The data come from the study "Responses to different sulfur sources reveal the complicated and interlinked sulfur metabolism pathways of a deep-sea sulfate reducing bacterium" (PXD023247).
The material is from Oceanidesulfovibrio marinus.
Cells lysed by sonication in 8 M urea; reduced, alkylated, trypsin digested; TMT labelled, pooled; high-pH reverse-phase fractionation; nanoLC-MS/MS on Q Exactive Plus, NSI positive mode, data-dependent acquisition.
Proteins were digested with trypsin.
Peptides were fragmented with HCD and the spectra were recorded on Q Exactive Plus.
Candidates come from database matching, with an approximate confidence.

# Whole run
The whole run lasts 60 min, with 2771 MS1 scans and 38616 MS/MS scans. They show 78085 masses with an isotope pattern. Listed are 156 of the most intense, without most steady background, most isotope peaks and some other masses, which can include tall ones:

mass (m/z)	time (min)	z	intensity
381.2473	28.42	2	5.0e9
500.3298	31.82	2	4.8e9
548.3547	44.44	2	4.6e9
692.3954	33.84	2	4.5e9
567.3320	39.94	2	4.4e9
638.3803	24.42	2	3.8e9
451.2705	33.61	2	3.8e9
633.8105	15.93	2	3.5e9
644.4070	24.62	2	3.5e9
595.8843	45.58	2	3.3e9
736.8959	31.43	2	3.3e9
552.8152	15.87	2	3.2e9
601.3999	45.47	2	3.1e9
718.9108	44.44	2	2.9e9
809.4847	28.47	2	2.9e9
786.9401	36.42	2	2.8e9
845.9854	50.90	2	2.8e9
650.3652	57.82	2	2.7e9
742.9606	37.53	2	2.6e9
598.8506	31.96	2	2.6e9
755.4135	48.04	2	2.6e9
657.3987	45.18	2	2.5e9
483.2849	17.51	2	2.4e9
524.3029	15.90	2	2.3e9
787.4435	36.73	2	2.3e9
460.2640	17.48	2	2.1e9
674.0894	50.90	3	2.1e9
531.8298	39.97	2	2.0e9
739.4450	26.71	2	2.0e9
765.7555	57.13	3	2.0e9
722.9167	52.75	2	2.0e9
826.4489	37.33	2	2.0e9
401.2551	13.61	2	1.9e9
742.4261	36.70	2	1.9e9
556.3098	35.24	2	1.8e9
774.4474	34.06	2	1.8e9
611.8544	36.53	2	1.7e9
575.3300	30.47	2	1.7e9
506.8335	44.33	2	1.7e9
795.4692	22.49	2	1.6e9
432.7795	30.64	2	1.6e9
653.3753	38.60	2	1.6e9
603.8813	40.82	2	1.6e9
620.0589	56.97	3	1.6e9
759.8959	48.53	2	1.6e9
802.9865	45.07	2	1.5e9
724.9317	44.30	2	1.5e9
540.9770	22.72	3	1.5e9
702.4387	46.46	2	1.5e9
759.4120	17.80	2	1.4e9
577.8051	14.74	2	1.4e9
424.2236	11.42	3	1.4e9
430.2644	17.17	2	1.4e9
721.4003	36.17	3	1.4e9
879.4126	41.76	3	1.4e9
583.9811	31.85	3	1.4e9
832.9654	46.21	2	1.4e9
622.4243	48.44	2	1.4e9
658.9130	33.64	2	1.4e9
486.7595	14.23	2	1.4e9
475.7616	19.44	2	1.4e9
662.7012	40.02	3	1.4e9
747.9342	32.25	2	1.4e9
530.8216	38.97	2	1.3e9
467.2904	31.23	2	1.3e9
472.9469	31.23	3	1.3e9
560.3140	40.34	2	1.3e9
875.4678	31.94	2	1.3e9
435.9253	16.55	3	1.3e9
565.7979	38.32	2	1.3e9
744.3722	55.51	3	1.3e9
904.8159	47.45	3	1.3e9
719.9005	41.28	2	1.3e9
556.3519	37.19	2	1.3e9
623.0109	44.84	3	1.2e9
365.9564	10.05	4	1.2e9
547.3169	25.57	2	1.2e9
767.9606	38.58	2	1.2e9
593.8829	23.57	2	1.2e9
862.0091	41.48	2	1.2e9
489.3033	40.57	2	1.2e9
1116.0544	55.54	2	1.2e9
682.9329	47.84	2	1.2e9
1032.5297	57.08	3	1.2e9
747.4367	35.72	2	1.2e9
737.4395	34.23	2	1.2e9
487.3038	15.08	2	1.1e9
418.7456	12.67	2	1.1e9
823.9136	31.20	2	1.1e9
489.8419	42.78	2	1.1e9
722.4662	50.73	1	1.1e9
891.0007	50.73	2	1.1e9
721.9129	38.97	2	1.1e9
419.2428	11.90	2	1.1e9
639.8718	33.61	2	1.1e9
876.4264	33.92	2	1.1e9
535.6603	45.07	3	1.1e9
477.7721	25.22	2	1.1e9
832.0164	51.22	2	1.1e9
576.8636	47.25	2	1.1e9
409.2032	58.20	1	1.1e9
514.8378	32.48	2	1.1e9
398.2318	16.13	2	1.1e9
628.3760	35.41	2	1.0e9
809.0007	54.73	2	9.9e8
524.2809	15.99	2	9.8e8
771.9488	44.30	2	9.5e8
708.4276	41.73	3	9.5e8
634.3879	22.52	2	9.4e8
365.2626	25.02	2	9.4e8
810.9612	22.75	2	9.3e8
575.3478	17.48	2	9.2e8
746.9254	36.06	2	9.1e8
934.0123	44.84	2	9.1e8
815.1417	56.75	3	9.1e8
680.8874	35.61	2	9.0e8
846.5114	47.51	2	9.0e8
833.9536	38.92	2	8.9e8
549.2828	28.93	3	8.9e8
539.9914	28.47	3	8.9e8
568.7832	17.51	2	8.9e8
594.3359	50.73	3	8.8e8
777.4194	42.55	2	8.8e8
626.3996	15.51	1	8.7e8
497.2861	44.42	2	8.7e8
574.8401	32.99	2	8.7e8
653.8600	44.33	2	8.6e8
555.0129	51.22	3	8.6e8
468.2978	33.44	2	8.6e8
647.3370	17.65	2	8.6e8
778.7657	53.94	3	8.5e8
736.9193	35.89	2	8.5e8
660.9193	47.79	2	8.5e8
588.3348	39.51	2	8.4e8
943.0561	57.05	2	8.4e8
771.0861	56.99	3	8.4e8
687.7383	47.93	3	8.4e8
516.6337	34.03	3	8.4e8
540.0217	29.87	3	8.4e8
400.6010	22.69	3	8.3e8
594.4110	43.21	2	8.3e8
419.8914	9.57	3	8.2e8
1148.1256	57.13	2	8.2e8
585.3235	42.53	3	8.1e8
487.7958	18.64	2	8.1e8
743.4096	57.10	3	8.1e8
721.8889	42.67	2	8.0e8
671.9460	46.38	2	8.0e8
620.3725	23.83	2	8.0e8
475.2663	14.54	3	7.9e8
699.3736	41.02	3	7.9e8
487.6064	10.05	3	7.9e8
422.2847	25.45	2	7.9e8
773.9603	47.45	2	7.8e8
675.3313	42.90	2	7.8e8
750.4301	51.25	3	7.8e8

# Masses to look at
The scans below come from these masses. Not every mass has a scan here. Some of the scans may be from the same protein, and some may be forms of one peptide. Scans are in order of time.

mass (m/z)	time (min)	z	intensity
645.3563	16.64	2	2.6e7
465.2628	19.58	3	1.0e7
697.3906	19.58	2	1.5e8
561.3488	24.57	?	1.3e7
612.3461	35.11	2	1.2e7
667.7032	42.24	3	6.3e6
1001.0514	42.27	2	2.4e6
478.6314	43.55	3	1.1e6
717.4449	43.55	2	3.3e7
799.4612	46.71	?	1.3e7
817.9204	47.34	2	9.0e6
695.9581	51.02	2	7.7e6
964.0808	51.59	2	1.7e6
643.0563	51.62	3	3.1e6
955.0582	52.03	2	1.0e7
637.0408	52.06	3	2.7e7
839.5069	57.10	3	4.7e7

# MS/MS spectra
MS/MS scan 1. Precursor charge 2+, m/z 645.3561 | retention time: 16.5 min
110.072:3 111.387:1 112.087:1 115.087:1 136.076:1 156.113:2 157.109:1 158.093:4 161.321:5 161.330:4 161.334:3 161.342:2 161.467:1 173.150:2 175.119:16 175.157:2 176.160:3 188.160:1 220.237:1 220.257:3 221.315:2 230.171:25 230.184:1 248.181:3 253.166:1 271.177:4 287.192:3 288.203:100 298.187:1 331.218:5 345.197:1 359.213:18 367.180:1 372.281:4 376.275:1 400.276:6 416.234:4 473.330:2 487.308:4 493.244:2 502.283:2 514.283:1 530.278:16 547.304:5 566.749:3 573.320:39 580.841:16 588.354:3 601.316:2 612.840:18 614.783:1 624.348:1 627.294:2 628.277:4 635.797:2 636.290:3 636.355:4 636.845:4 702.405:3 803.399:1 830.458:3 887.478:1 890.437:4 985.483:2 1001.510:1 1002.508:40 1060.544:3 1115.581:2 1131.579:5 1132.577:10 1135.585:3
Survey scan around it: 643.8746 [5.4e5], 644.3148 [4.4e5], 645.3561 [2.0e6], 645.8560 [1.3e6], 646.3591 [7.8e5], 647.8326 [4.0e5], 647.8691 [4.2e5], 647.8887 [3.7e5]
Annotated peaks: 175.119 = y1, 288.203 = y2, 803.399 = y7, 890.437 = y8, 287.192 = b1, 400.276 = b2, 487.308 = b3, 588.354 = b4, 702.405 = b5, 830.458 = b6, 887.478 = b7, 1002.508 = b8, 1115.581 = b9, 157.109 = y1-H2O, 158.093 = y1-NH3, 271.177 = y2-NH3, 985.483 = b8-NH3, 372.281 = a2, 636.355 = precursor-H2O 2+, 636.845 = precursor-NH3 2+, 112.087 = imm R-NH3, 230.171 = intact tag
Interpretation: [TMT6plex]-GISTNQGDLR, 0.99

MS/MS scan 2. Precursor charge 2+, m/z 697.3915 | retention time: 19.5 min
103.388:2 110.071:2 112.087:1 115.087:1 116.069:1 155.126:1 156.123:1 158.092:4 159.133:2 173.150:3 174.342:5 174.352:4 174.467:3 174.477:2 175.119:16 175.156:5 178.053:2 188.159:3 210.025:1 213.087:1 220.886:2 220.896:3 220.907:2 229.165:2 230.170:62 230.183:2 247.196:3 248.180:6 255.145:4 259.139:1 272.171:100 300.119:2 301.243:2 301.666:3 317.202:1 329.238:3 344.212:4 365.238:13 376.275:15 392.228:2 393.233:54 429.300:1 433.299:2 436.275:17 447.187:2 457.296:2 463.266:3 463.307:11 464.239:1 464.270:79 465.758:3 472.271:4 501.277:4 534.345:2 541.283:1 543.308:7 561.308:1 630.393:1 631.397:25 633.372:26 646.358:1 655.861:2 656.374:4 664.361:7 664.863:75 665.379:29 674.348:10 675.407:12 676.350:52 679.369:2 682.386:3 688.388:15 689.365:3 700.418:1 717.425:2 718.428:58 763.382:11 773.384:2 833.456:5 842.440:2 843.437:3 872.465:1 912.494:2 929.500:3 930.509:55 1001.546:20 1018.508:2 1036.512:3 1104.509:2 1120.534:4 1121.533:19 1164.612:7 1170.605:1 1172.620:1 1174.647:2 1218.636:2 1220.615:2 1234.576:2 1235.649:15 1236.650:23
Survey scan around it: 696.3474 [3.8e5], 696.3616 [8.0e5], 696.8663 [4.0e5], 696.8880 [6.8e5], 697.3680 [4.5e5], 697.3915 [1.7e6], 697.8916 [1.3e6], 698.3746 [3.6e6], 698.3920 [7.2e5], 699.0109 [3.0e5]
Annotated peaks: 376.275 = y1, 463.307 = y2, 534.345 = y3, 631.397 = y4, 718.428 = y5, 833.456 = y6, 930.509 = y7, 465.758 = y7 2+, 1001.546 = y8, 501.277 = y8 2+, 393.233 = b1, 464.270 = b2, 676.350 = b4, 763.382 = b5, 1018.508 = b8, 700.418 = y5-H2O, 912.494 = y7-H2O, 543.308 = b3-H2O, 365.238 = a1, 436.275 = a2, 688.388 = precursor-H2O 2+, 213.087 = internal-PD, 300.119 = internal-PDS, 230.170 = intact tag
Interpretation: [TMT6plex]-YAPDSPASK[TMT6plex], 0.99

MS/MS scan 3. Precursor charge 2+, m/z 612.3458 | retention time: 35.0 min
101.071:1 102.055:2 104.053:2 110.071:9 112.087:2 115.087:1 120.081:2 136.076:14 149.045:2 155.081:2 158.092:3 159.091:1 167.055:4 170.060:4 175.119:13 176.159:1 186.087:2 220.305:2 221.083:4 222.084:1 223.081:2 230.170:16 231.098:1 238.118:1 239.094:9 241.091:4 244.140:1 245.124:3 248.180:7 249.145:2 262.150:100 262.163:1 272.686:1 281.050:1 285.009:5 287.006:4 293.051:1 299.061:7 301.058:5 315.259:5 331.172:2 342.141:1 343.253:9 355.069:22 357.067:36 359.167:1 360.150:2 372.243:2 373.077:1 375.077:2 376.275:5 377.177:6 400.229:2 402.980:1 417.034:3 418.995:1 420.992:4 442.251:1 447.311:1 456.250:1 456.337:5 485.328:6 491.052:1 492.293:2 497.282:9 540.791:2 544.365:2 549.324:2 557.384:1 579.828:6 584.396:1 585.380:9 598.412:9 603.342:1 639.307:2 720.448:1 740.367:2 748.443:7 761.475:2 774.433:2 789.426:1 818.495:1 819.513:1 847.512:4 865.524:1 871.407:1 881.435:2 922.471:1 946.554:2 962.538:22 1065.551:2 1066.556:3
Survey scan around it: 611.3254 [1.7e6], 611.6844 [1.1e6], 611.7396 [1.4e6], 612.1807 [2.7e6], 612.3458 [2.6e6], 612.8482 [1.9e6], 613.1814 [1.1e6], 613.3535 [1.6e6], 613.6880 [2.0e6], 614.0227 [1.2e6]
Annotated peaks: 175.119 = y1, 262.150 = y2, 377.177 = y3, 639.307 = y5, 881.435 = y7, 343.253 = b1, 456.337 = b2, 585.380 = b3, 748.443 = b4, 847.512 = b5, 962.538 = b6, 158.092 = y1-NH3, 244.140 = y2-H2O, 245.124 = y2-NH3, 359.167 = y3-H2O, 360.150 = y3-NH3, 315.259 = a1, 557.384 = a3, 720.448 = a4, 819.513 = a5, 603.342 = precursor-H2O 2+, 102.055 = imm E, 112.087 = imm R-NH3, 136.076 = imm Y, 230.170 = intact tag
Interpretation: [TMT6plex]-ILEYVN[Deamidated]SR, 0.99

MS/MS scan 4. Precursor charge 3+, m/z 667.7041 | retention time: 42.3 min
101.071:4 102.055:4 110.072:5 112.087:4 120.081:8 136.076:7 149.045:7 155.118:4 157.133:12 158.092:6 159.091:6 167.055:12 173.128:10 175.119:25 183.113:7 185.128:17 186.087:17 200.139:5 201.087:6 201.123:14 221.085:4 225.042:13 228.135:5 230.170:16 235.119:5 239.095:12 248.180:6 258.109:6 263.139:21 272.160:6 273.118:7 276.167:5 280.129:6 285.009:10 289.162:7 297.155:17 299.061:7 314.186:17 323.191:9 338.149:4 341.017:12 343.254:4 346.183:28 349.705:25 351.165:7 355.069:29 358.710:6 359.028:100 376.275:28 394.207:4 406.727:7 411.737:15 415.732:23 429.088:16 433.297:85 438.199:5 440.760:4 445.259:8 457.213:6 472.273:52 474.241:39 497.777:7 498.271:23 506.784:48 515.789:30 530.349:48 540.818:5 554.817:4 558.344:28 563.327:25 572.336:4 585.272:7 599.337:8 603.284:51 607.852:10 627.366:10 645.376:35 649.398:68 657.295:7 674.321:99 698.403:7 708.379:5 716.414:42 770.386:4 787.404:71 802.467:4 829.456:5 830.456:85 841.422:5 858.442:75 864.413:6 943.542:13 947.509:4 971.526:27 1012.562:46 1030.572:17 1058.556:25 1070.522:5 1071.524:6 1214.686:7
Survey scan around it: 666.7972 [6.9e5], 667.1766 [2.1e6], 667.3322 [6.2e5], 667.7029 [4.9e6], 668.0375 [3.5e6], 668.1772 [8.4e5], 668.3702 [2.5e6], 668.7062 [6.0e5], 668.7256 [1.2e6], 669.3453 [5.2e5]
Annotated peaks: 175.119 = y1, 289.162 = y2, 346.183 = y3, 474.241 = y4, 603.284 = y5, 674.321 = y6, 787.404 = y7, 394.207 = y7 2+, 858.442 = y8, 971.526 = y9, 1058.556 = y10, 445.259 = b2, 558.344 = b3, 645.376 = b4, 716.414 = b5, 830.456 = b6, 943.542 = b7, 1030.572 = b8, 1214.686 = b10, 158.092 = y1-NH3, 457.213 = y4-NH3, 585.272 = y5-H2O, 657.295 = y6-NH3, 770.386 = y7-NH3, 841.422 = y8-NH3, 627.366 = b4-H2O, 698.403 = b5-H2O, 1012.562 = b8-H2O, 530.349 = a3, 802.467 = a6, 157.133 = internal-LA-CO, 173.128 = internal-LS-CO, 183.113 = internal-LS-H2O, 185.128 = internal-LA, 186.087 = internal-AN, 200.139 = internal-NL-CO, 201.087 = internal-AE, 201.123 = internal-LS, 228.135 = internal-NL, 258.109 = internal-EQ, 272.160 = internal-LSA, 273.118 = internal-SAN, 101.071 = imm Q, 102.055 = imm E, 112.087 = imm R-NH3, 230.170 = intact tag
Interpretation: [TMT6plex]-TNLSANLSLALAEQGNR, 0.99

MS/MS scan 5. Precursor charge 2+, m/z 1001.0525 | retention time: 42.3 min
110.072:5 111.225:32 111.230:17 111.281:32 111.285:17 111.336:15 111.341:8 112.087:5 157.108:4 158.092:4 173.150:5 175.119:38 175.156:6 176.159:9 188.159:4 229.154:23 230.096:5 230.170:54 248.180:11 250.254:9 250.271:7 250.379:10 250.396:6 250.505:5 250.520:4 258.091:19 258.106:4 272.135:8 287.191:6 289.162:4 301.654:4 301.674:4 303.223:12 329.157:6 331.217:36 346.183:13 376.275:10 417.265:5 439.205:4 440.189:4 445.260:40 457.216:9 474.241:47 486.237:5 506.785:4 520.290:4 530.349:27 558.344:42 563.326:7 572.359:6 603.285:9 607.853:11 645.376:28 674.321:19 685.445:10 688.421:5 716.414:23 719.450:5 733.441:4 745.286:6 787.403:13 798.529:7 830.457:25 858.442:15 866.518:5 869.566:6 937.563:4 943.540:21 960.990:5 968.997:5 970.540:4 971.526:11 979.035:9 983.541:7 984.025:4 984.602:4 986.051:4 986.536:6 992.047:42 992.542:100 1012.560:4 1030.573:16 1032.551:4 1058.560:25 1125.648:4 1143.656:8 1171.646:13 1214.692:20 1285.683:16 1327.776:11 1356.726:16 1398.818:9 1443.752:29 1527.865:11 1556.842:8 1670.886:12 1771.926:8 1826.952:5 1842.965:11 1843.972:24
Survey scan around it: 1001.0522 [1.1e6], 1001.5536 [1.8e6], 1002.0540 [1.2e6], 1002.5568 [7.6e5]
The same neutral mass as scan 4, in a different charge state and at about the same time. Shared peaks include that scan's y3, y4, y5, y6, y7, y8, y9 and y10.
Annotated peaks: 175.119 = y1, 289.162 = y2, 346.183 = y3, 474.241 = y4, 603.285 = y5, 674.321 = y6, 787.403 = y7, 858.442 = y8, 971.526 = y9, 1058.560 = y10, 1171.646 = y11, 1285.683 = y12, 1356.726 = y13, 1443.752 = y14, 1556.842 = y15, 1670.886 = y16, 331.217 = b1, 445.260 = b2, 558.344 = b3, 645.376 = b4, 716.414 = b5, 830.457 = b6, 943.540 = b7, 1030.573 = b8, 1143.656 = b9, 1214.692 = b10, 1327.776 = b11, 1398.818 = b12, 1527.865 = b13, 157.108 = y1-H2O, 158.092 = y1-NH3, 272.135 = y2-NH3, 329.157 = y3-NH3, 457.216 = y4-NH3, 1012.560 = b8-H2O, 1125.648 = b9-H2O, 303.223 = a1, 417.265 = a2, 530.349 = a3, 688.421 = a5, 992.047 = precursor-H2O 2+, 992.542 = precursor-NH3 2+, 258.106 = internal-EQ, 112.087 = imm R-NH3, 230.170 = intact tag
Interpretation: [TMT6plex]-TNLSANLSLALAEQGNR, 0.99

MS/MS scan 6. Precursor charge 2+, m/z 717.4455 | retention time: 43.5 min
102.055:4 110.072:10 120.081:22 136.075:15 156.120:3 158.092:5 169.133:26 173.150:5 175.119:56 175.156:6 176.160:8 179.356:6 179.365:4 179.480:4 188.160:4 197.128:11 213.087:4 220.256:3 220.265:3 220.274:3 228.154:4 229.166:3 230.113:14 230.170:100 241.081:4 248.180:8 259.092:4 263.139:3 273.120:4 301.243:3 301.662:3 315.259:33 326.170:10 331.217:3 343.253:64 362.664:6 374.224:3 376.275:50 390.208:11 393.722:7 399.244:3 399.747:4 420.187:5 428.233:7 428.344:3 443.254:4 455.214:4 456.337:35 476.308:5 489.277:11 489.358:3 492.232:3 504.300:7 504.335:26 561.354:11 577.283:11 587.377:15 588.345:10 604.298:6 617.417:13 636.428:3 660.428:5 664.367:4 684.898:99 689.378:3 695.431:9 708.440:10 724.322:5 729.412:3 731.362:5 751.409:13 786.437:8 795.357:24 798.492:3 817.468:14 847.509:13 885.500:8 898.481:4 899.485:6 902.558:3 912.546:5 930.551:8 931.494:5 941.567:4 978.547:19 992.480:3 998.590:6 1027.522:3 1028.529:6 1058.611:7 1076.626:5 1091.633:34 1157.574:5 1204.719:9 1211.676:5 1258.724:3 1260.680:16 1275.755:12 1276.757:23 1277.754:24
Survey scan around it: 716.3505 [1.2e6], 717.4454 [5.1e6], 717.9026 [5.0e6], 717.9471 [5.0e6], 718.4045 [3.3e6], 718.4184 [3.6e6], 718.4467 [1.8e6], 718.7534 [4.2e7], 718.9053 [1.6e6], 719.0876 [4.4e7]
Annotated peaks: 376.275 = y1, 504.335 = y2, 617.417 = y3, 847.509 = y5, 978.547 = y6, 1091.633 = y7, 343.253 = b1, 456.337 = b2, 587.377 = b3, 817.468 = b5, 930.551 = b6, 1058.611 = b7, 912.546 = b6-H2O, 315.259 = a1, 428.344 = a2, 902.558 = a6, 708.440 = precursor-H2O 2+, 102.055 = imm E, 230.170 = intact tag
Interpretation: [TMT6plex]-ILMETIQK[TMT6plex], 0.99

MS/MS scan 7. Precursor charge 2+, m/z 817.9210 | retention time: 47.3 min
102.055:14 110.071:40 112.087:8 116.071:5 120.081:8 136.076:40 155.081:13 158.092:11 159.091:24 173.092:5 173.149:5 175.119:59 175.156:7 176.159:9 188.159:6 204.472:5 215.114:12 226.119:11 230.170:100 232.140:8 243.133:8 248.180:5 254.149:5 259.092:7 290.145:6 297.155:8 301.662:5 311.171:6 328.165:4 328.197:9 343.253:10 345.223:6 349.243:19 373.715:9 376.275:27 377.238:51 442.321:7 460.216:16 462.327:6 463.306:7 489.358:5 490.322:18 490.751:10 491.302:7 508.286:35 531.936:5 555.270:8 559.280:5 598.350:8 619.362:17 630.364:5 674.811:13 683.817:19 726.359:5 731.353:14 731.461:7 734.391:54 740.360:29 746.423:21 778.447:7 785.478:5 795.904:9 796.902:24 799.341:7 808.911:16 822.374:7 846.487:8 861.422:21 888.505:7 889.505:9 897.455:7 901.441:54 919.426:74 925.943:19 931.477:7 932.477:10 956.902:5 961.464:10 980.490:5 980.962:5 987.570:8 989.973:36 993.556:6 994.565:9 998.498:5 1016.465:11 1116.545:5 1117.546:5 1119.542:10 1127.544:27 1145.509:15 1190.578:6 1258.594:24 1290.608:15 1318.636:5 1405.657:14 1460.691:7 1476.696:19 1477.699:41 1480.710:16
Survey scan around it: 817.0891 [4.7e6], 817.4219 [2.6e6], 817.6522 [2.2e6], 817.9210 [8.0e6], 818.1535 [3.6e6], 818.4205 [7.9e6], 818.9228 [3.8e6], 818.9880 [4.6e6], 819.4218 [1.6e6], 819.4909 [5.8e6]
Annotated peaks: 175.119 = y1, 232.140 = y2, 345.223 = y3, 508.286 = y4, 901.441 = y7, 1016.465 = y8, 1145.509 = y9, 1258.594 = y10, 377.238 = b1, 490.322 = b2, 619.362 = b3, 734.391 = b4, 897.455 = b5, 998.498 = b6, 1127.544 = b7, 1290.608 = b8, 158.092 = y1-NH3, 215.114 = y2-NH3, 328.197 = y3-NH3, 980.490 = b6-H2O, 349.243 = a1, 462.327 = a2, 808.911 = precursor-H2O 2+, 102.055 = imm E, 112.087 = imm R-NH3, 120.081 = imm F, 136.076 = imm Y, 230.170 = intact tag
Interpretation: [TMT6plex]-FIEDYTEYLGR, 0.99
Probable co-eluting peptide: [TMT6plex]-LEDAC[Carbamidomethyl]LWEAHFDGANLK[TMT6plex], 3+, precursor 816.42. Ions: 376.275 = y1, 489.358 = y2, 731.461 = y5, 846.487 = y6, 931.477 = b6, 993.556 = y7, 1117.546 = b7

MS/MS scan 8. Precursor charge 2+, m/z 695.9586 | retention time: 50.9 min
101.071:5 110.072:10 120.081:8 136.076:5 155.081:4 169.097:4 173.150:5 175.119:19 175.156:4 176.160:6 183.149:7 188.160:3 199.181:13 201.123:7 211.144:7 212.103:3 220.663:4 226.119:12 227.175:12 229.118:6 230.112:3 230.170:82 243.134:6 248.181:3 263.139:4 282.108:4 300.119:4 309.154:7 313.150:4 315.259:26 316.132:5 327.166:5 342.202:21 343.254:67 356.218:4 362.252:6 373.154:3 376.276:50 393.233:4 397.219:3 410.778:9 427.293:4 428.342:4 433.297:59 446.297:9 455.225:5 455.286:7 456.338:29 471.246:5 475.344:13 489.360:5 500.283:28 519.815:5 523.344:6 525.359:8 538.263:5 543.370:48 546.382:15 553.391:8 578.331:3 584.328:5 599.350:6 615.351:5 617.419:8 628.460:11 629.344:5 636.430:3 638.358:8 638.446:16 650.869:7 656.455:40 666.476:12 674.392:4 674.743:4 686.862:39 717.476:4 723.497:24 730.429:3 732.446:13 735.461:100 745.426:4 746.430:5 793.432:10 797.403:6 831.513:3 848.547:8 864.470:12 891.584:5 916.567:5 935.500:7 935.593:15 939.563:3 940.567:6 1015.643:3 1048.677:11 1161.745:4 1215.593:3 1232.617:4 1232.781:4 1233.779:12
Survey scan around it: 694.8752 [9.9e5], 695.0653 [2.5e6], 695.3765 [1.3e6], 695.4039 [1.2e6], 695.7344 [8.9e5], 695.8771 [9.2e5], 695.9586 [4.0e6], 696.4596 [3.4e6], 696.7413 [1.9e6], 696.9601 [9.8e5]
Annotated peaks: 376.276 = y1, 475.344 = y2, 735.461 = y4, 848.547 = y5, 343.254 = b1, 456.338 = b2, 543.370 = b3, 656.455 = b4, 916.567 = b6, 1015.643 = b7, 831.513 = y5-NH3, 525.359 = b3-H2O, 638.446 = b4-H2O, 315.259 = a1, 428.342 = a2, 628.460 = a4, 136.076 = imm Y, 230.170 = intact tag
Interpretation: [TMT6plex]-LISIPYVK[TMT6plex], 0.99
Probable co-eluting peptide: [TMT6plex]-IPLLGPAM[Oxidation]LAAGHVPIDR, 3+, precursor 696.07. Ions: 175.119 = y1, 500.283 = y4, 553.391 = b3, 599.350 = y5, 666.476 = b4, 723.497 = b5, 793.432 = y7, 864.470 = y8, 891.584 = b7, 935.500 = y9

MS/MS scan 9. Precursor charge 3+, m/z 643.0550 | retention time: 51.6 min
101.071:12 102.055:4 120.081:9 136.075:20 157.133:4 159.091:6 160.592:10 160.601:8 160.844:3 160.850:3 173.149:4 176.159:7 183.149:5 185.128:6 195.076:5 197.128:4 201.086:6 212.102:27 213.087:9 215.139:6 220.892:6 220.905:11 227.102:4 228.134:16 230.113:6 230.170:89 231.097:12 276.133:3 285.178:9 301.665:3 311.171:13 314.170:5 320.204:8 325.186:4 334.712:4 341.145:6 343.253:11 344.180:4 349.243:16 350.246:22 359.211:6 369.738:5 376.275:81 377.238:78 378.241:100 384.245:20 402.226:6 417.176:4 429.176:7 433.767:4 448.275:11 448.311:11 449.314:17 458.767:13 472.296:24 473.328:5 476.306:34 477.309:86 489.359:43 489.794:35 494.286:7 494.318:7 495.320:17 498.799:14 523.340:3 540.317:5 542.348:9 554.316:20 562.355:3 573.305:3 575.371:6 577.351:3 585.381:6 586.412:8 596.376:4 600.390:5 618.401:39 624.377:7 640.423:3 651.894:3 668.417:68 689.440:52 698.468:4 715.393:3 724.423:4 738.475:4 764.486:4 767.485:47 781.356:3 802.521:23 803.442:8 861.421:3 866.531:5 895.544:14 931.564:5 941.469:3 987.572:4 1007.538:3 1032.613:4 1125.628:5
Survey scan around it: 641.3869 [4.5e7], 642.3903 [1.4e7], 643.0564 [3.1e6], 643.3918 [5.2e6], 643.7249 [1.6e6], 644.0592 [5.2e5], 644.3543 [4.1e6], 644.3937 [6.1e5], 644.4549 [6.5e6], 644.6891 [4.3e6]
Annotated peaks: 376.275 = y1, 489.359 = y2, 618.401 = y3, 689.440 = y4, 802.521 = y5, 931.564 = y6, 1032.613 = y7, 359.211 = b1, 472.296 = b2, 668.417 = b4, 767.485 = b5, 895.544 = b6, 1125.628 = b8, 600.390 = y3-H2O, 640.423 = a4, 314.170 = internal-ELA, 344.180 = internal-TEL, 101.071 = imm Q, 102.055 = imm E, 230.170 = intact tag
Interpretation: [TMT6plex]-EIPVVQTELAELK[TMT6plex], 0.99

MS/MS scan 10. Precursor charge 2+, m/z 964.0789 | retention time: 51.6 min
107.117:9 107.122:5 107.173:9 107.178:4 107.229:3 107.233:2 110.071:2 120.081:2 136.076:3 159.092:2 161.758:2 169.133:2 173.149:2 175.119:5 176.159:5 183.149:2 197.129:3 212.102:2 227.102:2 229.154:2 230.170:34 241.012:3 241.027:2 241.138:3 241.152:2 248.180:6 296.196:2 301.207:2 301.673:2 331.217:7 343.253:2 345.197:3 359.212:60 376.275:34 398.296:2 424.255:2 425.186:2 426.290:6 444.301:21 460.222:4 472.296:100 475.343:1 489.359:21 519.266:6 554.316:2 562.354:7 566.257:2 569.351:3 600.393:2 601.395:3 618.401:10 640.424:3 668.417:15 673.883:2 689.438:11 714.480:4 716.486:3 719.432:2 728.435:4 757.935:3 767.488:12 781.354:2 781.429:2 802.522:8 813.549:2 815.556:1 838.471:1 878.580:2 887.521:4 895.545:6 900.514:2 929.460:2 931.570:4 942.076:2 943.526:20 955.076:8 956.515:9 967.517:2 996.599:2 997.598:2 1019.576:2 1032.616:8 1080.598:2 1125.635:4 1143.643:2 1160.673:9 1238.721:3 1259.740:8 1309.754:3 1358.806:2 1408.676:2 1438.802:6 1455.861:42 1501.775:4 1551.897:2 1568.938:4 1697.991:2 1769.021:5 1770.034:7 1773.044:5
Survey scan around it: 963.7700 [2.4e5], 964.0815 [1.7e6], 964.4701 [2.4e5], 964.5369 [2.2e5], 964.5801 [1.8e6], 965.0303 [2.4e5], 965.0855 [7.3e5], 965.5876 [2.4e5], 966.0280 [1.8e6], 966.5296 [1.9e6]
The same neutral mass as scan 9, in a different charge state and at about the same time. Shared peaks include scan 9's b8, y1, y2, y3, y4, y5, y6 and y7.
Annotated peaks: 376.275 = y1, 489.359 = y2, 618.401 = y3, 689.438 = y4, 802.522 = y5, 931.570 = y6, 1032.616 = y7, 1160.673 = y8, 1259.740 = y9, 1358.806 = y10, 1455.861 = y11, 728.435 = y11 2+, 1568.938 = y12, 359.212 = b1, 472.296 = b2, 569.351 = b3, 668.417 = b4, 767.488 = b5, 895.545 = b6, 996.599 = b7, 1125.635 = b8, 1238.721 = b9, 1309.754 = b10, 1438.802 = b11, 1551.897 = b12, 600.393 = y3-H2O, 1143.643 = y8-NH3, 719.432 = y11-H2O 2+, 331.217 = a1, 444.301 = a2, 640.424 = a4, 955.076 = precursor-H2O 2+, 169.133 = internal-PV-CO, 197.129 = internal-PV, 296.196 = internal-PVV, 424.255 = internal-PVVQ, 230.170 = intact tag, 997.598 = b7 isotope
Interpretation: [TMT6plex]-EIPVVQTELAELK[TMT6plex], 0.99

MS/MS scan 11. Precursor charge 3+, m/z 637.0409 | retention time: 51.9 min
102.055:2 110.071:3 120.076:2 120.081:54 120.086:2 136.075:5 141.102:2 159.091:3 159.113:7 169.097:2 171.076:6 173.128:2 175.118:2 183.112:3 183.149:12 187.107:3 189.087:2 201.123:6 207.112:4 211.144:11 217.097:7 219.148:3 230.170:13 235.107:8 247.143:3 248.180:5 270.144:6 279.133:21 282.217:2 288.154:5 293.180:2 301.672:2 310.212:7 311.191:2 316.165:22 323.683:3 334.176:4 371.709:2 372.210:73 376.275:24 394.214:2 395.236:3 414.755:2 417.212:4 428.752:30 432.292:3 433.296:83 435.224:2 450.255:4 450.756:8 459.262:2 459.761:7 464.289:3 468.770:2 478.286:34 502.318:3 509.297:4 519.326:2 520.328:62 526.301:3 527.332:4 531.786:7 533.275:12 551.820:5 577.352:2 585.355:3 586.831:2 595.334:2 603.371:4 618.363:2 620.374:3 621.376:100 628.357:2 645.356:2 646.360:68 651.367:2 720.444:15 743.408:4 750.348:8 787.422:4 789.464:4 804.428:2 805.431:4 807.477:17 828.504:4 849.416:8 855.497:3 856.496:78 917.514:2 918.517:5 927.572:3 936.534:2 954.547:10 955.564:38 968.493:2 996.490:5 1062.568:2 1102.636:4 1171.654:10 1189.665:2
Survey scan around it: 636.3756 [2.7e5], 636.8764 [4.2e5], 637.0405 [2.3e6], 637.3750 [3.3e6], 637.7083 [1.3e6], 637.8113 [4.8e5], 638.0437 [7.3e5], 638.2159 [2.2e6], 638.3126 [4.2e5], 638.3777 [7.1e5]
Annotated peaks: 376.275 = y1, 433.296 = y2, 520.328 = y3, 621.376 = y4, 311.191 = y4 2+, 720.444 = y5, 807.477 = y6, 954.547 = y7, 533.275 = b3, 646.360 = b4, 743.408 = b5, 856.496 = b6, 955.564 = b7, 1102.636 = b8, 1189.665 = b9, 502.318 = y3-H2O, 603.371 = y4-H2O, 789.464 = y6-H2O, 395.236 = y6-H2O 2+, 936.534 = y7-H2O, 468.770 = y7-H2O 2+, 1171.654 = b9-H2O, 618.363 = a4, 828.504 = a6, 927.572 = a7, 159.113 = internal-SV-CO, 169.097 = internal-SV-H2O, 171.076 = internal-TS-H2O, 173.128 = internal-VT-CO, 183.112 = internal-VT-H2O, 183.149 = internal-LP-CO, 187.107 = internal-SV, 189.087 = internal-TS, 201.123 = internal-VT, 207.112 = internal-FS-CO, 211.144 = internal-LP, 217.097 = internal-FS-H2O, 219.148 = internal-VF-CO, 235.107 = internal-FS, 247.143 = internal-VF, 270.144 = internal-SVT-H2O, 288.154 = internal-SVT, 310.212 = internal-PLV, 316.165 = internal-VFS-H2O, 334.176 = internal-VFS, 435.224 = internal-FSVT, 102.055 = imm E, 120.081 = imm F, 230.170 = intact tag
Interpretation: [TMT6plex]-SSELPLVFSVTSGK[TMT6plex], 0.99

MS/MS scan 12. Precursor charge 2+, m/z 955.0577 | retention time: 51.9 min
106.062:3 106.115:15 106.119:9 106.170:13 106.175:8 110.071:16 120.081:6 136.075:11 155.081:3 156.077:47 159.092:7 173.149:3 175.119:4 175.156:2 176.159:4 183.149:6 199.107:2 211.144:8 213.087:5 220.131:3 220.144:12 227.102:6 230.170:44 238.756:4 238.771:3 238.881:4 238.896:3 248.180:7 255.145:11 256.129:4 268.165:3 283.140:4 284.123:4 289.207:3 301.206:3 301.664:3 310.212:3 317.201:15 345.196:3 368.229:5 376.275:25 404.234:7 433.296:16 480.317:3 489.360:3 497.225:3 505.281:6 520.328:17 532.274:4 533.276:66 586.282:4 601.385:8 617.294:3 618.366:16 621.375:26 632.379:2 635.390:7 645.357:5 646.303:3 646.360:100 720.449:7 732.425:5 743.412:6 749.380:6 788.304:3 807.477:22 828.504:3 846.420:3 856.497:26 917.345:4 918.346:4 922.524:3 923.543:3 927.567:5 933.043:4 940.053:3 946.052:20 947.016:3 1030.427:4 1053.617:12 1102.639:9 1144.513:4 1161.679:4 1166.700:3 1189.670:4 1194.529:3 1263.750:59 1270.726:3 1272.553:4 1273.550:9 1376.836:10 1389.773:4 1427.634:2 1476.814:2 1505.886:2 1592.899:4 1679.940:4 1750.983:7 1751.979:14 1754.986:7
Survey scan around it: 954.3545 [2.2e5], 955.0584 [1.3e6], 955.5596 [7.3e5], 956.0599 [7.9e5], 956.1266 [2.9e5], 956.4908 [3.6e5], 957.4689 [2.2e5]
Same neutral mass as scan 11, in a different charge state and at about the same time. The peaks in common include that scan's b8, b9, y1, y2, y3, y4, y5 and y6.
Annotated peaks: 376.275 = y1, 433.296 = y2, 520.328 = y3, 621.375 = y4, 720.449 = y5, 807.477 = y6, 1053.617 = y8, 1166.700 = y9, 1263.750 = y10, 632.379 = y10 2+, 1376.836 = y11, 1505.886 = y12, 1592.899 = y13, 317.201 = b1, 404.234 = b2, 533.276 = b3, 646.360 = b4, 743.412 = b5, 856.497 = b6, 1102.639 = b8, 1189.670 = b9, 1389.773 = b11, 1476.814 = b12, 1270.726 = b10-H2O, 289.207 = a1, 505.281 = a3, 618.366 = a4, 828.504 = a6, 946.052 = precursor-H2O 2+, 183.149 = internal-LP-CO, 211.144 = internal-LP, 310.212 = internal-PLV, 120.081 = imm F, 230.170 = intact tag
Interpretation: [TMT6plex]-SSELPLVFSVTSGK[TMT6plex], 0.99

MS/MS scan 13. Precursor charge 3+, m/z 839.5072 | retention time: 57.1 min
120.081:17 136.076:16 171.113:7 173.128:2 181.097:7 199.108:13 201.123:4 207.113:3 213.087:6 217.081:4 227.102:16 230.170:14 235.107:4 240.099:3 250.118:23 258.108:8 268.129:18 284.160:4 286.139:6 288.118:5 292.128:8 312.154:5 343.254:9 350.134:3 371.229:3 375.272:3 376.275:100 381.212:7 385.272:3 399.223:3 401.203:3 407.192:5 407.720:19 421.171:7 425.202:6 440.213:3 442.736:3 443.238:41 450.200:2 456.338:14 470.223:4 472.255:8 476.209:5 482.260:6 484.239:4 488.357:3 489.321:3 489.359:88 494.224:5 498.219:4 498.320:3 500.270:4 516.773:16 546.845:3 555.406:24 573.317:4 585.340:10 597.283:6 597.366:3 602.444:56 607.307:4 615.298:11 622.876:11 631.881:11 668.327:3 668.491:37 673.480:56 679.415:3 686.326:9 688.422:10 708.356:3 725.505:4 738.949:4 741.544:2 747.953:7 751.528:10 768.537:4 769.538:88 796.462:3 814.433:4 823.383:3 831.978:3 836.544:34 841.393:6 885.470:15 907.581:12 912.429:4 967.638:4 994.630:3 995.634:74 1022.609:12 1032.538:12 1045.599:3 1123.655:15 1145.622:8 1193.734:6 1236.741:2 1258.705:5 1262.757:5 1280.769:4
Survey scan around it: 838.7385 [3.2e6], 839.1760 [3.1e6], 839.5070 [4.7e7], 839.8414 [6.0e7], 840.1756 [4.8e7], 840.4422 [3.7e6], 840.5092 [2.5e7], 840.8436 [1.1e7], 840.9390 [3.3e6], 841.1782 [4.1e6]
Annotated peaks: 376.275 = y1, 489.359 = y2, 602.444 = y3, 673.480 = y4, 836.544 = y5, 907.581 = y6, 1022.609 = y7, 1123.655 = y8, 1236.741 = y9, 343.254 = b1, 456.338 = b2, 555.406 = b3, 668.491 = b4, 769.538 = b5, 995.634 = b7, 1193.734 = b9, 1280.769 = b10, 751.528 = b5-H2O, 1262.757 = b10-H2O, 741.544 = a5, 967.638 = a7, 171.113 = internal-TP-CO, 173.128 = internal-SL-CO, 181.097 = internal-TP-H2O, 199.108 = internal-TP, 201.123 = internal-SL, 207.113 = internal-AY-CO, 217.081 = internal-TD, 227.102 = internal-PE, 235.107 = internal-AY, 268.129 = internal-PTS-H2O, 286.139 = internal-PTS, 288.118 = internal-TDA, 350.134 = internal-DAY, 399.223 = internal-PTSL, 401.203 = internal-LTDA, 421.171 = internal-DAYA, 425.202 = internal-TPEP, 500.270 = internal-PTSLT, 615.298 = internal-PTSLTD, 136.076 = imm Y, 230.170 = intact tag
Interpretation: [TMT6plex]-IIVLTPEPTSLTDAYALIK[TMT6plex], 0.99

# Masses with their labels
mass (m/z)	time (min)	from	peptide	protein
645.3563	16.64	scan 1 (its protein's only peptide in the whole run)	[TMT6plex]-GISTNQGDLR	Nodulation protein NfeD (A0A6P1ZKM7) (rests on one peptide)
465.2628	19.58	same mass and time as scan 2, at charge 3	[TMT6plex]-YAPDSPASK[TMT6plex]	MinD/ParA family protein (A0ABX6NI05)
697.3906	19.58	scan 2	[TMT6plex]-YAPDSPASK[TMT6plex]	MinD/ParA family protein (A0ABX6NI05)
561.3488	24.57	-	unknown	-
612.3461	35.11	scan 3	[TMT6plex]-ILEYVN[Deamidated]SR	DUF4296 domain-containing protein (A0ABX6NGY6)
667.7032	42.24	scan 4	[TMT6plex]-TNLSANLSLALAEQGNR	MinD/ParA family protein (A0ABX6NI05)
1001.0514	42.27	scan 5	[TMT6plex]-TNLSANLSLALAEQGNR	MinD/ParA family protein (A0ABX6NI05)
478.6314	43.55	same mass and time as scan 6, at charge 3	[TMT6plex]-ILMETIQK[TMT6plex]	Asp/Glu/hydantoin racemase (A0A6P1ZKF1)
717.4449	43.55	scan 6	[TMT6plex]-ILMETIQK[TMT6plex]	Asp/Glu/hydantoin racemase (A0A6P1ZKF1)
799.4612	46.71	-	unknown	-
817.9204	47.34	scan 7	[TMT6plex]-FIEDYTEYLGR	DUF4296 domain-containing protein (A0ABX6NGY6)
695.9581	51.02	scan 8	[TMT6plex]-LISIPYVK[TMT6plex]	Asp/Glu/hydantoin racemase (A0A6P1ZKF1)
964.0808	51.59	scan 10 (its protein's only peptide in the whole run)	[TMT6plex]-EIPVVQTELAELK[TMT6plex]	Polysaccharide chain length determinant protein (A0A6P1ZFQ5) (rests on one peptide)
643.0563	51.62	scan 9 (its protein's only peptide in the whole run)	[TMT6plex]-EIPVVQTELAELK[TMT6plex]	Polysaccharide chain length determinant protein (A0A6P1ZFQ5) (rests on one peptide)
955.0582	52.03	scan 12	[TMT6plex]-SSELPLVFSVTSGK[TMT6plex]	MinD/ParA family protein (A0ABX6NI05)
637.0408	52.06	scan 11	[TMT6plex]-SSELPLVFSVTSGK[TMT6plex]	MinD/ParA family protein (A0ABX6NI05)
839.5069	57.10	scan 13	[TMT6plex]-IIVLTPEPTSLTDAYALIK[TMT6plex]	MinD/ParA family protein (A0ABX6NI05)

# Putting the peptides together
- Scans 2, 4, 5, 11, 12 and 13: 4 peptides of MinD/ParA family protein (E8L03_12470, A0ABX6NI05). These scans cover residues 2-15, 21-37, 143-161 and 230-238 of its 272 residues.
- Scans 3 and 7: 2 peptides of DUF4296 domain-containing protein (E8L03_13580, A0ABX6NGY6). These scans cover residues 110-117 and 147-157 of its 170 residues.
- Scans 6 and 8: 2 peptides of Asp/Glu/hydantoin racemase (DQK91_05245, A0A6P1ZKF1). These scans cover residues 90-97 and 171-178 of its 225 residues.